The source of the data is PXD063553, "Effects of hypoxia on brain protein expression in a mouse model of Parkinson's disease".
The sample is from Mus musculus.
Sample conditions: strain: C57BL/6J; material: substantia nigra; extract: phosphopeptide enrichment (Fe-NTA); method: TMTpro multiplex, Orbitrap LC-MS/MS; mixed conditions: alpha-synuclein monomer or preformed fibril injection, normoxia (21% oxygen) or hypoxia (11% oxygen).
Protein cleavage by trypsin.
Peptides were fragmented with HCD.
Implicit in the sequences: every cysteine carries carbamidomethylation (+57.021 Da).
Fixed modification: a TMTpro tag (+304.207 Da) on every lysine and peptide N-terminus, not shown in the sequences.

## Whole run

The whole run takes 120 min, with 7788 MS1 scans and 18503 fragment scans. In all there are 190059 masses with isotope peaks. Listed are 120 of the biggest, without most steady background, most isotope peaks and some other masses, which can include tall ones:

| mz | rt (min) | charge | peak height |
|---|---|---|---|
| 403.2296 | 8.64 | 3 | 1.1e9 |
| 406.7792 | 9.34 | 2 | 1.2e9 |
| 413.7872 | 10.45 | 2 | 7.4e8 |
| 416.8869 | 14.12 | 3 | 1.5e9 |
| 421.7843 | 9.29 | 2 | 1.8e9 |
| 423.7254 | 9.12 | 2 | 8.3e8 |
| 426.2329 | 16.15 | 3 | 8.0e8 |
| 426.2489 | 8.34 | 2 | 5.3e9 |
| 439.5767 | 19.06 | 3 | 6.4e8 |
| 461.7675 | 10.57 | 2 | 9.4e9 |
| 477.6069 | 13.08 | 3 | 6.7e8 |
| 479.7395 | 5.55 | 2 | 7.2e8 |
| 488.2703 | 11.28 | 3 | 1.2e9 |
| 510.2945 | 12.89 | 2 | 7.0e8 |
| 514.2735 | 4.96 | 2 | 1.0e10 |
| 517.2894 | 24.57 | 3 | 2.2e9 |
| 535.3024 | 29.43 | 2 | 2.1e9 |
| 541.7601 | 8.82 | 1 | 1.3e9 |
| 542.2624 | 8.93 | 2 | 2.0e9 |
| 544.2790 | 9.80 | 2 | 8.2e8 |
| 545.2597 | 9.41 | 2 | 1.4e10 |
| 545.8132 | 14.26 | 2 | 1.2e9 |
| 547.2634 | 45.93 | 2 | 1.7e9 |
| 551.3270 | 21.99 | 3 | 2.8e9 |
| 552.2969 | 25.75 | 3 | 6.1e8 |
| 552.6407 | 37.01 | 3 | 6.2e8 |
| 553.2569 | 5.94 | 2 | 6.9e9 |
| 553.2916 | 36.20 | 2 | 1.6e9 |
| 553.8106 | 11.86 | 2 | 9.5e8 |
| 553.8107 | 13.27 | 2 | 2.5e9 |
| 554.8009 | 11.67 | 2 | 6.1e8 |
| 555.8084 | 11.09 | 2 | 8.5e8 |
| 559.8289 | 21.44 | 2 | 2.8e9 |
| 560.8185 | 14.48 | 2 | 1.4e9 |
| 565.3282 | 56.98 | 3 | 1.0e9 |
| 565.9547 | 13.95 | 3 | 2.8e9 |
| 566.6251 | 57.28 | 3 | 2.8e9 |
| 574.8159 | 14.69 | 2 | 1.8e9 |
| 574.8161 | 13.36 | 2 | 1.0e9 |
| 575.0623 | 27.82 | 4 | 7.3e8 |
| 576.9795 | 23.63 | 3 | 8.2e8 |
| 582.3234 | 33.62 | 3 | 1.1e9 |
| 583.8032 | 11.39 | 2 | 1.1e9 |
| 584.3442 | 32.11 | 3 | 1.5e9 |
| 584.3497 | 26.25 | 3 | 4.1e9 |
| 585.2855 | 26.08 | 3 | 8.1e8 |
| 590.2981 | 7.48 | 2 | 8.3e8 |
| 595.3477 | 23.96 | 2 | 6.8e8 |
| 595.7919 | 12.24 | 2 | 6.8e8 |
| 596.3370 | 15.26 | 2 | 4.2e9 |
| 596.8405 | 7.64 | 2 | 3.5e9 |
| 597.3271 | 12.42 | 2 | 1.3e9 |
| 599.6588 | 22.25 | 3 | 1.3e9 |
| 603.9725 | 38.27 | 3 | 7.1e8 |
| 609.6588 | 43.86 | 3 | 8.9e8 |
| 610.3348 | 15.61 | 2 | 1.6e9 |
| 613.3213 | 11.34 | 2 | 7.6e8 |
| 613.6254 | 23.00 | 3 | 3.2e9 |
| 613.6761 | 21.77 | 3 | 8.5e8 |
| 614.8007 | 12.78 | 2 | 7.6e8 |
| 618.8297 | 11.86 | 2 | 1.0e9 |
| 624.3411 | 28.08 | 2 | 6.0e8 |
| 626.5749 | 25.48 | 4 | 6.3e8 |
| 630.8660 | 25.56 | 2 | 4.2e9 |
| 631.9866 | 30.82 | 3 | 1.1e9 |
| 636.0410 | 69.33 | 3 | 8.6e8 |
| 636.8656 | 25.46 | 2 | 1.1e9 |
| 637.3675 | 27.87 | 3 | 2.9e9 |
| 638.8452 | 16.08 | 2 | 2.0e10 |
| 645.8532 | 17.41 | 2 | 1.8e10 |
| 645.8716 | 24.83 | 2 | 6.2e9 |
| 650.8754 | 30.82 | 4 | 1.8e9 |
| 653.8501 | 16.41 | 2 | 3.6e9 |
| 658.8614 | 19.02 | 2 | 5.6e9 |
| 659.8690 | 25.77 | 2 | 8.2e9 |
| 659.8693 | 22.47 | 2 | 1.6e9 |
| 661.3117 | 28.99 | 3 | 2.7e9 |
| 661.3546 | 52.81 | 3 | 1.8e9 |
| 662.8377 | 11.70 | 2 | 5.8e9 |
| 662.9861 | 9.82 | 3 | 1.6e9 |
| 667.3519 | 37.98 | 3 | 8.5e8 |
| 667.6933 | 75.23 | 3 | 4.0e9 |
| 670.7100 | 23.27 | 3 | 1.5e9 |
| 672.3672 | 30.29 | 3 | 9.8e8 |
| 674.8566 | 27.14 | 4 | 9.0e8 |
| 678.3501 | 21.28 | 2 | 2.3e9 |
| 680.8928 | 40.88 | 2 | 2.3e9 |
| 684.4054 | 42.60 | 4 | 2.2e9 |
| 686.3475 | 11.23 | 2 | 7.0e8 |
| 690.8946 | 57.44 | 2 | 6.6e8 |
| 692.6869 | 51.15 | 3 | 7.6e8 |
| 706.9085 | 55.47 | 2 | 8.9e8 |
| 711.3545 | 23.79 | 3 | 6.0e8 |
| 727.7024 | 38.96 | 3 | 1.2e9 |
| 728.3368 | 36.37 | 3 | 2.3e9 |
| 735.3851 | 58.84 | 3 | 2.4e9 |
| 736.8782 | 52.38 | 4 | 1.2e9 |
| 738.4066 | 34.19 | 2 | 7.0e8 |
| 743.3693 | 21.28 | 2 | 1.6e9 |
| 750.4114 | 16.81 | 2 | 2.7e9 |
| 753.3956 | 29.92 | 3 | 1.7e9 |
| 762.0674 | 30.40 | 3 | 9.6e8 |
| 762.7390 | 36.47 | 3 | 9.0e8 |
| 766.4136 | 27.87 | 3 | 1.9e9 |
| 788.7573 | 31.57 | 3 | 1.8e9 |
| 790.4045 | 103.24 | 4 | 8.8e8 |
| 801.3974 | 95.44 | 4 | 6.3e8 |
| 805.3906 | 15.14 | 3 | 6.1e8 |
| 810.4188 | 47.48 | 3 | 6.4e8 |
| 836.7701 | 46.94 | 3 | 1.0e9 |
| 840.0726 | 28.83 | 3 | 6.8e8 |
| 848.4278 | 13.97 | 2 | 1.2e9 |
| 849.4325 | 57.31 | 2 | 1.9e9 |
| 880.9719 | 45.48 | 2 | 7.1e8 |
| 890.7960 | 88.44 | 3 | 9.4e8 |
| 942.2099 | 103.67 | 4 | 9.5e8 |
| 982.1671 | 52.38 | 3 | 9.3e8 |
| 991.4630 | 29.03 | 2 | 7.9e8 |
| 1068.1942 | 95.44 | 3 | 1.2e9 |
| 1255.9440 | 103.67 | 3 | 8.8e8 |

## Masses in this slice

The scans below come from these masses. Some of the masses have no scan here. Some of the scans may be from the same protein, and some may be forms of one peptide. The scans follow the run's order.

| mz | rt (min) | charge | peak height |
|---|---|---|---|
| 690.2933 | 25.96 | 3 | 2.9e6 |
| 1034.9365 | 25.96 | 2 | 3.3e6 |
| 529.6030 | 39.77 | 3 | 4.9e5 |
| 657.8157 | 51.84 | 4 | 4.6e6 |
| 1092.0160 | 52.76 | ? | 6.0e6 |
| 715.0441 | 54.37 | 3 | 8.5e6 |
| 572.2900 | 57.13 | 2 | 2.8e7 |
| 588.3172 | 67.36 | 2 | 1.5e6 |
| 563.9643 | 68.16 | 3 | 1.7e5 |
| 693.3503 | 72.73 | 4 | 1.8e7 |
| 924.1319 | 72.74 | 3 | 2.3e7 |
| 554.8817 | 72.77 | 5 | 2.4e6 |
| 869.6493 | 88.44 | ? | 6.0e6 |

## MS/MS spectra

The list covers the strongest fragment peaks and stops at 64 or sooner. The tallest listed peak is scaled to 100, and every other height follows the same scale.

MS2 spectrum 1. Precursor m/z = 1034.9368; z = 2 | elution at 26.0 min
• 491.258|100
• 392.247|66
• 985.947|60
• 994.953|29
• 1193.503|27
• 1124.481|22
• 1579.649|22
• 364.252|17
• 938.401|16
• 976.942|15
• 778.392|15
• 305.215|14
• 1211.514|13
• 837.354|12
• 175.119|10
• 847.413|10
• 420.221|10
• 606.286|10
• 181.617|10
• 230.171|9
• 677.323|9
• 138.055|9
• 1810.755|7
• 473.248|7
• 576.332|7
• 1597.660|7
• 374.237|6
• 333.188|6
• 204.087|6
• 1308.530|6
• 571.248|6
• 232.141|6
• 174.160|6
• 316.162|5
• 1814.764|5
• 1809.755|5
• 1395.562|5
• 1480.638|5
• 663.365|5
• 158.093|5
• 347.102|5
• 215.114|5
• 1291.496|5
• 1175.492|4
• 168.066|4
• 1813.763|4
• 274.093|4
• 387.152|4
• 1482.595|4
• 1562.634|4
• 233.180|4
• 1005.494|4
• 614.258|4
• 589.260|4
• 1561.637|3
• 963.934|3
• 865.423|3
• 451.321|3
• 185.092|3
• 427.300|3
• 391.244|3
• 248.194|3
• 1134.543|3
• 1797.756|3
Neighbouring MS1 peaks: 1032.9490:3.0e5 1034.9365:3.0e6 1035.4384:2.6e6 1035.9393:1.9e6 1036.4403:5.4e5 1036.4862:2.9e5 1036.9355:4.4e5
Proposed peptide: SPSSDS(+79.97)WTCADASTGR (99%)
Ion assignments: 158.093 (y1-NH3), 175.119 (y1), 185.092 (internal-PS), 215.114 (y2-NH3), 232.141 (y2), 305.215 (intact tag), 316.162 (y3-NH3), 333.188 (y3), 347.102 (internal-CAD), 364.252 (a1), 387.152 (internal-PSSD), 392.247 (b1), 420.221 (y4), 473.248 (y5-H2O), 491.258 (y5), 576.332 (b3), 589.260 (y6-NH3), 606.286 (y6), 663.365 (b4), 677.323 (y7), 778.392 (b5), 837.354 (y8), 847.413 (b6-H3PO4), 938.401 (y9), 985.947 (precursor-H3PO4^2), 1124.481 (y10), 1134.543 (b8-H3PO4), 1193.503 (y11-H3PO4), 1308.530 (y12-H3PO4), 1395.562 (y13-H3PO4), 1480.638 (b11-H3PO4), 1482.595 (y14-H3PO4), 1579.649 (y15-H3PO4)

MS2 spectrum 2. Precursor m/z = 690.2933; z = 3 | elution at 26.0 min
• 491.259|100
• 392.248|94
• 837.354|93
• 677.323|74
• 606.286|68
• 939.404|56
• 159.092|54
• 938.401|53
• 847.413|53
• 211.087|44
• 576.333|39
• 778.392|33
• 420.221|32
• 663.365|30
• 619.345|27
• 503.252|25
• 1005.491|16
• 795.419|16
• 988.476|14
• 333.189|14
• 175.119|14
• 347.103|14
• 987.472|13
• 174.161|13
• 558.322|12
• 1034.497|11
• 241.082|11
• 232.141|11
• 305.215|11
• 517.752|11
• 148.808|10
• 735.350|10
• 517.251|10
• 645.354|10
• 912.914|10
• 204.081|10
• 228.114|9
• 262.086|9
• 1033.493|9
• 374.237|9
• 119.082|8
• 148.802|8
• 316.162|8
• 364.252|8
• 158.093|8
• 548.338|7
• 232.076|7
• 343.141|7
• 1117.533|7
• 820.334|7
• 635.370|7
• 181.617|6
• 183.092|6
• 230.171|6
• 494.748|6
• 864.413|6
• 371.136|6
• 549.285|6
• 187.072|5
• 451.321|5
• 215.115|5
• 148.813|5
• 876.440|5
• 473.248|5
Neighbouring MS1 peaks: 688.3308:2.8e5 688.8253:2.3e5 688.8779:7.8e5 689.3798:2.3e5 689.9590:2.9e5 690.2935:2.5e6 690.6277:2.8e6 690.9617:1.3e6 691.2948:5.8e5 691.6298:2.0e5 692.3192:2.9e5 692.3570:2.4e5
The same neutral mass as scan 1, at another charge and at about the same time. Shared peaks include scan 1's y2, y3, y4, y5, y6, y7, y8 and y9.
Proposed peptide: SPSSDS(+79.97)WTCADASTGR (99%)
Ion assignments: 158.093 (y1-NH3), 159.092 (imm. W), 175.119 (y1), 187.072 (internal-AD), 204.081 (internal-CA-CO), 215.115 (y2-NH3), 232.076 (internal-CA), 232.141 (y2), 262.086 (internal-TC), 305.215 (intact tag), 316.162 (y3-NH3), 333.189 (y3), 347.103 (internal-CAD), 364.252 (a1), 392.248 (b1), 420.221 (y4), 473.248 (y5-H2O), 491.259 (y5), 548.338 (a3), 558.322 (b3-H2O), 576.333 (b3), 606.286 (y6), 635.370 (a4), 645.354 (b4-H2O), 663.365 (b4), 677.323 (y7), 778.392 (b5), 820.334 (y8-NH3), 837.354 (y8), 847.413 (b6-H3PO4), 938.401 (y9), 939.404 (y9+i), 1033.493 (b7-H3PO4), 1034.497 (b7-H3PO4+i)

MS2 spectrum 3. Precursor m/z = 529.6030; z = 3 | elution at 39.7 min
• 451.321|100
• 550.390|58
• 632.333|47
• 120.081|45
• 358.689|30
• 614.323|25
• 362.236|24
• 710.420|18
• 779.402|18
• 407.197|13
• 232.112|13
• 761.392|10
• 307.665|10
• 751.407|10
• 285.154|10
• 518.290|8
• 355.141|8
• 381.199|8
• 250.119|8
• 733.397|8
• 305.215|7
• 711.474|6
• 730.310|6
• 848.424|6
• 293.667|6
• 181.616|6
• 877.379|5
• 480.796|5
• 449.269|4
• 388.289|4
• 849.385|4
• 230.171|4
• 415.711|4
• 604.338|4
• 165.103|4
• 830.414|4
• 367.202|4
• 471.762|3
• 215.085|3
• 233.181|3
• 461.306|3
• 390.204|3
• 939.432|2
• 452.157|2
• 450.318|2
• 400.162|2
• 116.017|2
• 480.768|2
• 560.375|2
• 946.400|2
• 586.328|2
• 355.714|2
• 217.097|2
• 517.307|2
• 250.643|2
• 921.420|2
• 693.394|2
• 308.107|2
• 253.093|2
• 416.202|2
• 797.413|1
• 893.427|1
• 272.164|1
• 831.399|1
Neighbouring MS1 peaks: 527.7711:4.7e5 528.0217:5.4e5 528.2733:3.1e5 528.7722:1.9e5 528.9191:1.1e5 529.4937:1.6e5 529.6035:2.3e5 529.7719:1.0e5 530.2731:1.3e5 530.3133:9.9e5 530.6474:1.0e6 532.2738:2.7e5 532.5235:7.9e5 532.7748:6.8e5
Proposed peptide: GSS(+79.97)NFCVK (98%)
Ion assignments: 120.081 (imm. F), 305.215 (intact tag), 308.107 (internal-FC), 355.714 (y3^2), 362.236 (b1), 449.269 (b2), 451.321 (y1), 518.290 (b3-H3PO4), 550.390 (y2), 632.333 (b4-H3PO4), 693.394 (y3-NH3), 710.420 (y3), 730.310 (b4), 779.402 (b5-H3PO4), 849.385 (a5), 877.379 (b5), 939.432 (b6-H3PO4)

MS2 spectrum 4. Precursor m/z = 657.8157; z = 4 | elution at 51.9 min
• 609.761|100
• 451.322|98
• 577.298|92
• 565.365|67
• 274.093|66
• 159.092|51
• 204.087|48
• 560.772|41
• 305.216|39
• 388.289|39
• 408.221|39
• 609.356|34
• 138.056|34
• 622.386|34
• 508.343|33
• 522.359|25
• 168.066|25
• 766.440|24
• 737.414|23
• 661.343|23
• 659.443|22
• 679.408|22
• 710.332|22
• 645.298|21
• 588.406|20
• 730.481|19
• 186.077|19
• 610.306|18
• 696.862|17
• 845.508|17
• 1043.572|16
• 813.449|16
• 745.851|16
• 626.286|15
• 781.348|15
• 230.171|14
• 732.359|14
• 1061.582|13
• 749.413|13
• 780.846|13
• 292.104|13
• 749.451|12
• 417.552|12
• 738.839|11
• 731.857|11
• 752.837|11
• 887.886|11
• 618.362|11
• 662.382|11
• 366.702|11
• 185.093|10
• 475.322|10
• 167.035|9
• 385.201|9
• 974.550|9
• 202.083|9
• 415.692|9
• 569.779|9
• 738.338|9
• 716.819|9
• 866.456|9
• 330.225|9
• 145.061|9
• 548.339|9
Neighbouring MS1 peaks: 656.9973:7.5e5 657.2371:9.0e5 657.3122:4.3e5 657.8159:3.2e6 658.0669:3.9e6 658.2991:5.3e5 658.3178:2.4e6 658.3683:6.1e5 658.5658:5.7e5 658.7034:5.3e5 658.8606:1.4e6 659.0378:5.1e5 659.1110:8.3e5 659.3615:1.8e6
Proposed peptide: RS(+79.97)SDSWDVWGSGSASNNK (70%); RSS(+79.97)DSWDVWGSGSASNNK (20%)
Ion assignments for the first candidate: 159.092 (imm. W), 202.083 (internal-GSG), 305.216 (intact tag), 366.702 (b4-H3PO4^2), 415.692 (b4^2), 451.322 (y1), 548.339 (y2-NH3), 560.772 (b7-H3PO4^2), 565.365 (y2), 609.761 (b7^2), 610.306 (b2-H2O), 662.382 (y3-NH3), 679.408 (y3), 696.862 (y11-H2O^2), 731.857 (b10-H3PO4^2), 732.359 (b10-H3PO4^2+i), 749.413 (y4-NH3), 766.440 (y4), 780.846 (b10^2), 781.348 (b10^2+i)

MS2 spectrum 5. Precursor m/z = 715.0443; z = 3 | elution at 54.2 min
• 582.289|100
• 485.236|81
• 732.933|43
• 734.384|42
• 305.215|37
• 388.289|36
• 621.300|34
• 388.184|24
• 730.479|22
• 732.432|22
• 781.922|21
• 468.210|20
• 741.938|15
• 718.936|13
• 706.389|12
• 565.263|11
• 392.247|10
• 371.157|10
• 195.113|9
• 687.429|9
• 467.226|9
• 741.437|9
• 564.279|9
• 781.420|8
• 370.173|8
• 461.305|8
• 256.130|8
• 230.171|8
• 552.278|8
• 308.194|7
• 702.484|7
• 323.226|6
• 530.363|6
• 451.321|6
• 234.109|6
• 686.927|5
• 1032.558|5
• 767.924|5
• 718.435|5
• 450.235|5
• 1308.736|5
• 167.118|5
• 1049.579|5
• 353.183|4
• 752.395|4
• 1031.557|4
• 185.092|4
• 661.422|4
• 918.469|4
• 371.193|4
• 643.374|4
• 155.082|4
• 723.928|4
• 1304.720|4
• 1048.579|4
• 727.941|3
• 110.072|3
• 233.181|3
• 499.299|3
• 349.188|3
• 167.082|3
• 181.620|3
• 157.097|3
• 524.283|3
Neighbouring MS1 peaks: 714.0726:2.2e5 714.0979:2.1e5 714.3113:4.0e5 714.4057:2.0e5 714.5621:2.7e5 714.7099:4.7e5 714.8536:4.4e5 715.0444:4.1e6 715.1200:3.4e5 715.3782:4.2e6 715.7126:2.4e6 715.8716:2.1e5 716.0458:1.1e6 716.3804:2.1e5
Proposed peptide: SCSIPS(+79.97)IKPPPGTN (80%); SCS(+79.97)IPSIKPPPGTN (20%)
Ion assignments for the first candidate: 155.082 (internal-PG), 167.118 (internal-PP-CO), 195.113 (internal-PP), 234.109 (y2), 256.130 (internal-PGT), 305.215 (intact tag), 349.188 (internal-PPPG), 353.183 (internal-PPGT), 370.173 (y4-H2O), 371.157 (y4-NH3), 388.184 (y4), 392.247 (b1), 450.235 (internal-PPPGT), 467.226 (y5-H2O), 468.210 (y5-NH3), 485.236 (y5), 524.283 (a2), 530.363 (internal-KP), 552.278 (b2), 564.279 (y6-H2O), 565.263 (y6-NH3), 582.289 (y6), 621.300 (b3-H2O), 732.432 (b8-H3PO4^2), 734.384 (b4-H2O), 752.395 (b4), 781.420 (b8^2), 918.469 (b6-H3PO4), 1031.557 (b7-H3PO4), 1032.558 (b7-H3PO4+i)

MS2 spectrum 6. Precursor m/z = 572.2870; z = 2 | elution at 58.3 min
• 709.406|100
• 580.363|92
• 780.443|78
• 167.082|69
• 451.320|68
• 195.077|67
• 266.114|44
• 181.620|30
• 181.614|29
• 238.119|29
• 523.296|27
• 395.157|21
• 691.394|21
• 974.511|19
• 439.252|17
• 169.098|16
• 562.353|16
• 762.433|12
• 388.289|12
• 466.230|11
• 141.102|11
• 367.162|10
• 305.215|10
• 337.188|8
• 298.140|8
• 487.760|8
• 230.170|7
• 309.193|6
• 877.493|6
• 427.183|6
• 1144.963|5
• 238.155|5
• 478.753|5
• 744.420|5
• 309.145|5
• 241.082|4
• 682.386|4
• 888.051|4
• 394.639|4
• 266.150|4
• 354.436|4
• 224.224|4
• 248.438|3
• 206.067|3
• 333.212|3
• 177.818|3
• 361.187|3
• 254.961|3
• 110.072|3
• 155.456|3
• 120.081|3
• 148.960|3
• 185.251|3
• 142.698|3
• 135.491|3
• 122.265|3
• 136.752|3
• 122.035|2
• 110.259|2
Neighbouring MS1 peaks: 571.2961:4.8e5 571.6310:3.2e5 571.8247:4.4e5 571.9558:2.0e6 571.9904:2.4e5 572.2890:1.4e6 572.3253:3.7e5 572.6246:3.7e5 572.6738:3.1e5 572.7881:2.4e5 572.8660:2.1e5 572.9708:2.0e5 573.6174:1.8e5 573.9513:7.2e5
Proposed peptide: no reliable match

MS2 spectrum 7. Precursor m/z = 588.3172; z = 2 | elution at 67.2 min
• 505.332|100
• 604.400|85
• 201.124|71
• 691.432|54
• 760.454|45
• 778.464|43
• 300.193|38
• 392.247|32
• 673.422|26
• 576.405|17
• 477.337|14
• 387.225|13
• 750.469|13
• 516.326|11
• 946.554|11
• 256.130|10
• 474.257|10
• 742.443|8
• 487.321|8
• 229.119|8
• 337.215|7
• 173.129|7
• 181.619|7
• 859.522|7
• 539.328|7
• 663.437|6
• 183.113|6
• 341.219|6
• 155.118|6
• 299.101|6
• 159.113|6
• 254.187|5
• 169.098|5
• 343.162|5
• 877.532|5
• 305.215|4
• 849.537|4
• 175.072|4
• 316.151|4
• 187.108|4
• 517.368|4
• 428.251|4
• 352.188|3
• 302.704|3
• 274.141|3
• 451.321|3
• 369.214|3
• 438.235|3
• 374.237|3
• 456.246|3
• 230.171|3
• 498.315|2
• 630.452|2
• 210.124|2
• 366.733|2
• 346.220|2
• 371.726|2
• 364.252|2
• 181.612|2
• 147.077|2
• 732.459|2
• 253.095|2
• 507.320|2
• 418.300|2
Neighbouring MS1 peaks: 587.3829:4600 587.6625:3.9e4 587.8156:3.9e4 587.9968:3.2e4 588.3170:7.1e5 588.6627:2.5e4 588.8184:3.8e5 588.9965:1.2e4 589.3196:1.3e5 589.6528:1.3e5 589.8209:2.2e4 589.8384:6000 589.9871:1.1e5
Proposed peptide: SLVSSVS(+79.97)L (99%)
Ion assignments: 147.077 (internal-SS-CO), 159.113 (internal-VS-CO), 169.098 (internal-VS-H2O), 175.072 (internal-SS), 187.108 (internal-VS), 201.124 (y2-H3PO4), 256.130 (internal-VSS-H2O), 274.141 (internal-VSS), 299.101 (y2), 300.193 (y3-H3PO4), 305.215 (intact tag), 364.252 (a1), 387.225 (y4-H3PO4), 392.247 (b1), 474.257 (y5-H3PO4), 477.337 (a2), 487.321 (b2-H2O), 505.332 (b2), 539.328 (precursor-H3PO4^2), 576.405 (a3), 604.400 (b3), 663.437 (a4), 673.422 (b4-H2O), 691.432 (b4), 750.469 (a5), 760.454 (b5-H2O), 778.464 (b5), 849.537 (a6), 859.522 (b6-H2O), 877.532 (b6), 946.554 (b7-H3PO4)

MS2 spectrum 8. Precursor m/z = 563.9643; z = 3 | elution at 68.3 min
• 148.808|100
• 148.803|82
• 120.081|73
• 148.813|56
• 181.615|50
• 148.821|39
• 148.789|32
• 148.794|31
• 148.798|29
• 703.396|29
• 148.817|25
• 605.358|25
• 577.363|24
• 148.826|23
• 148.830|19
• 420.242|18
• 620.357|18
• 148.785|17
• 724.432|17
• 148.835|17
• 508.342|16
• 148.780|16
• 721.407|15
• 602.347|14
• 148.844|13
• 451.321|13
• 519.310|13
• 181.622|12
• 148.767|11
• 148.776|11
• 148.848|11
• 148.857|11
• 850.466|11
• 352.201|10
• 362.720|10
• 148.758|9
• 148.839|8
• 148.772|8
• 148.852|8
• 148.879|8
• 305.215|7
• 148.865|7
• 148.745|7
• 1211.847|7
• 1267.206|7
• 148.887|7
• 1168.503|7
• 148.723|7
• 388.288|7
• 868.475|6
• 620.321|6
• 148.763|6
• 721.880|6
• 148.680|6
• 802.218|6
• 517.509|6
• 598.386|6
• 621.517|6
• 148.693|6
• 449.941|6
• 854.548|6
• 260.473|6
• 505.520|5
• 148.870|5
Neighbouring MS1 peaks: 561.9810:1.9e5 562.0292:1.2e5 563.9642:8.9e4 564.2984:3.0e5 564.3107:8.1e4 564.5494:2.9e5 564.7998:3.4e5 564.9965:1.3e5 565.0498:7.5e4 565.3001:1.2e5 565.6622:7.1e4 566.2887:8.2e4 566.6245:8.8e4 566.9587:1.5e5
Proposed peptide: DVTTFFS(+79.97)GK (99%)
Ion assignments: 120.081 (imm. F), 305.215 (intact tag), 362.720 (y4-H3PO4^2), 420.242 (b1), 451.321 (y1), 508.342 (y2), 519.310 (b2), 577.363 (y3-H3PO4), 602.347 (b3-H2O), 620.357 (b3), 703.396 (b4-H2O), 721.407 (b4), 724.432 (y4-H3PO4), 850.466 (b5-H2O), 868.475 (b5)

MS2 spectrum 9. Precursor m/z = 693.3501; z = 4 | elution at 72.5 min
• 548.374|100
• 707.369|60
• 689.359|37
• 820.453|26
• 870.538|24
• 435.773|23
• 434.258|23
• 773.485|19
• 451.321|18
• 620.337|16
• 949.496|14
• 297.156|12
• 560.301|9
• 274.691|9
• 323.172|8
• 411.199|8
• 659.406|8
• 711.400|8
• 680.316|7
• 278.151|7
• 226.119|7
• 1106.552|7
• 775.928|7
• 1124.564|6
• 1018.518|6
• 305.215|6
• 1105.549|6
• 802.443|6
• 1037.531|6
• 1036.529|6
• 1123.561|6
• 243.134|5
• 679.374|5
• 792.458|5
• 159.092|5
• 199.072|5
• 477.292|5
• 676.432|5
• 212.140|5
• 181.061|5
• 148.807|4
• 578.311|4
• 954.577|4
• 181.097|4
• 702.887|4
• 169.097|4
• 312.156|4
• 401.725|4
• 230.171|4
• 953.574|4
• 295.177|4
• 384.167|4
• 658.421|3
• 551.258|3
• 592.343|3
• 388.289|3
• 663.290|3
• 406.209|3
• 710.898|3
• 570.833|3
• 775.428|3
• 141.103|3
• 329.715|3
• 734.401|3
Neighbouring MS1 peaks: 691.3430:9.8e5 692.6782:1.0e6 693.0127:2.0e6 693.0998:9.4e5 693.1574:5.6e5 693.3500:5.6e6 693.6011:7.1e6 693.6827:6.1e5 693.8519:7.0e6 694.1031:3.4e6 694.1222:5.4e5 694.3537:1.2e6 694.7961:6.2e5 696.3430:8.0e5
Proposed peptide: EWSLESSPAQNWT(+79.97)PPQPK (99%)
Ion assignments: 141.103 (internal-PA-CO), 159.092 (imm. W), 169.097 (internal-PA), 226.119 (internal-PQ), 243.134 (internal-LE), 274.691 (y2^2), 297.156 (internal-PAQ), 305.215 (intact tag), 323.172 (internal-PPQ), 411.199 (internal-PAQN), 434.258 (b1), 435.773 (y5^2), 451.321 (y1), 477.292 (y6-H3PO4^2), 548.374 (y2), 592.343 (a2), 620.337 (b2), 658.421 (y3-H2O), 659.406 (y3-NH3), 676.432 (y3), 679.374 (a3), 689.359 (b3-H2O), 707.369 (b3), 773.485 (y4), 775.428 (y11-H3PO4^2), 792.458 (a4), 802.443 (b4-H2O), 820.453 (b4), 870.538 (y5), 949.496 (b5), 953.574 (y6-H3PO4), 954.577 (y6-H3PO4+i), 1018.518 (b6-H2O), 1036.529 (b6), 1037.531 (b6+i), 1105.549 (b7-H2O), 1106.552 (b7-H2O+i), 1123.561 (b7), 1124.564 (b7+i)

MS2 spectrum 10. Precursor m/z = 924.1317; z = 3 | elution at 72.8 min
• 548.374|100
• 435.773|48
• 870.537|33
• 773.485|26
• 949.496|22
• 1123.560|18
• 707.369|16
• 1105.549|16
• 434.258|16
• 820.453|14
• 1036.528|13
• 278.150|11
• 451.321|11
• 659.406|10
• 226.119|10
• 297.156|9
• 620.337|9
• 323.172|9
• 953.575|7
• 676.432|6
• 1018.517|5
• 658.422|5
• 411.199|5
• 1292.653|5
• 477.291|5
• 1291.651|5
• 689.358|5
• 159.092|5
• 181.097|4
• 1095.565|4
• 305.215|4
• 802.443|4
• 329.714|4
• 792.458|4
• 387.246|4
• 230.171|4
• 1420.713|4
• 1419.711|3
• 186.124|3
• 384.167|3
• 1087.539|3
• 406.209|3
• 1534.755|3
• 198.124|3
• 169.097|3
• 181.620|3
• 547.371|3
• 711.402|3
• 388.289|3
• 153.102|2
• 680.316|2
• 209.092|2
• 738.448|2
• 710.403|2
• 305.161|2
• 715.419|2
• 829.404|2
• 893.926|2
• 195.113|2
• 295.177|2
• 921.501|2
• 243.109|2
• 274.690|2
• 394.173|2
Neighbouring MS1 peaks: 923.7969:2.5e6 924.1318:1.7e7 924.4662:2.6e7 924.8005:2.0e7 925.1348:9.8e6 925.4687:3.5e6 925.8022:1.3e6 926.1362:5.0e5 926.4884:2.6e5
The same neutral mass as scan 9, at another charge and at about the same time. Recurring here: scan 9's b7, y1, y2, y2^2, y3, y4, y5 and y5^2.
Proposed peptide: EWSLESSPAQNWT(+79.97)PPQPK (99%)
Ion assignments: 159.092 (imm. W), 169.097 (internal-PA), 195.113 (internal-PP), 198.124 (internal-PQ-CO), 226.119 (internal-PQ), 243.109 (internal-QN), 274.690 (y2^2), 297.156 (internal-PAQ), 305.215 (intact tag), 323.172 (internal-PPQ), 387.246 (y4^2), 411.199 (internal-PAQN), 434.258 (b1), 435.773 (y5^2), 451.321 (y1), 477.291 (y6-H3PO4^2), 548.374 (y2), 620.337 (b2), 658.422 (y3-H2O), 659.406 (y3-NH3), 676.432 (y3), 689.358 (b3-H2O), 707.369 (b3), 773.485 (y4), 792.458 (a4), 802.443 (b4-H2O), 820.453 (b4), 870.537 (y5), 921.501 (a5), 949.496 (b5), 953.575 (y6-H3PO4), 1018.517 (b6-H2O), 1036.528 (b6), 1095.565 (a7), 1105.549 (b7-H2O), 1123.560 (b7), 1291.651 (b9), 1292.653 (b9+i), 1419.711 (b10), 1420.713 (b10+i)

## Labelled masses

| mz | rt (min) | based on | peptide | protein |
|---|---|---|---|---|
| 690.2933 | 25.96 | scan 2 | SPSSDS(+79.97)WTCADASTGR | Arfgap1 |
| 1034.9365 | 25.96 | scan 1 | SPSSDS(+79.97)WTCADASTGR | Arfgap1 |
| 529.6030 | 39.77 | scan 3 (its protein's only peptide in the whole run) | GSS(+79.97)NFCVK | Ahcyl1 (rests on one peptide) |
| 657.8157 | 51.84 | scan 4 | RS(+79.97)SDSWDVWGSGSASNNK (site uncertain) | Arfgap1 |
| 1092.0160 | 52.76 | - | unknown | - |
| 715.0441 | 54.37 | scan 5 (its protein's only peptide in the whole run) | SCSIPS(+79.97)IKPPPGTN (site uncertain) | Krt222 (or a close relative) (rests on one peptide) |
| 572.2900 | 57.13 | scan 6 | unknown | - |
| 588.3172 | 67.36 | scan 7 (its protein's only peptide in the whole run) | SLVSSVS(+79.97)L | Ttc39a (rests on one peptide) |
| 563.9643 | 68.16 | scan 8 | DVTTFFS(+79.97)GK | Arfgap1 |
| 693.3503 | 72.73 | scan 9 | EWSLESSPAQNWT(+79.97)PPQPK | Arfgap1 |
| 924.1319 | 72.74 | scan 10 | EWSLESSPAQNWT(+79.97)PPQPK | Arfgap1 |
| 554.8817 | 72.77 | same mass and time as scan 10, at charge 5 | EWSLESSPAQNWT(+79.97)PPQPK | Arfgap1 |
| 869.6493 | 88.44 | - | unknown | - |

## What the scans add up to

- Scans 1, 2, 4, 8, 9 and 10: 4 peptides of ADP-ribosylation factor GTPase-activating protein 1 (Arfgap1, Q9EPJ9). These scans cover residues 123-140, 289-297 and 342-375 of its 414 residues.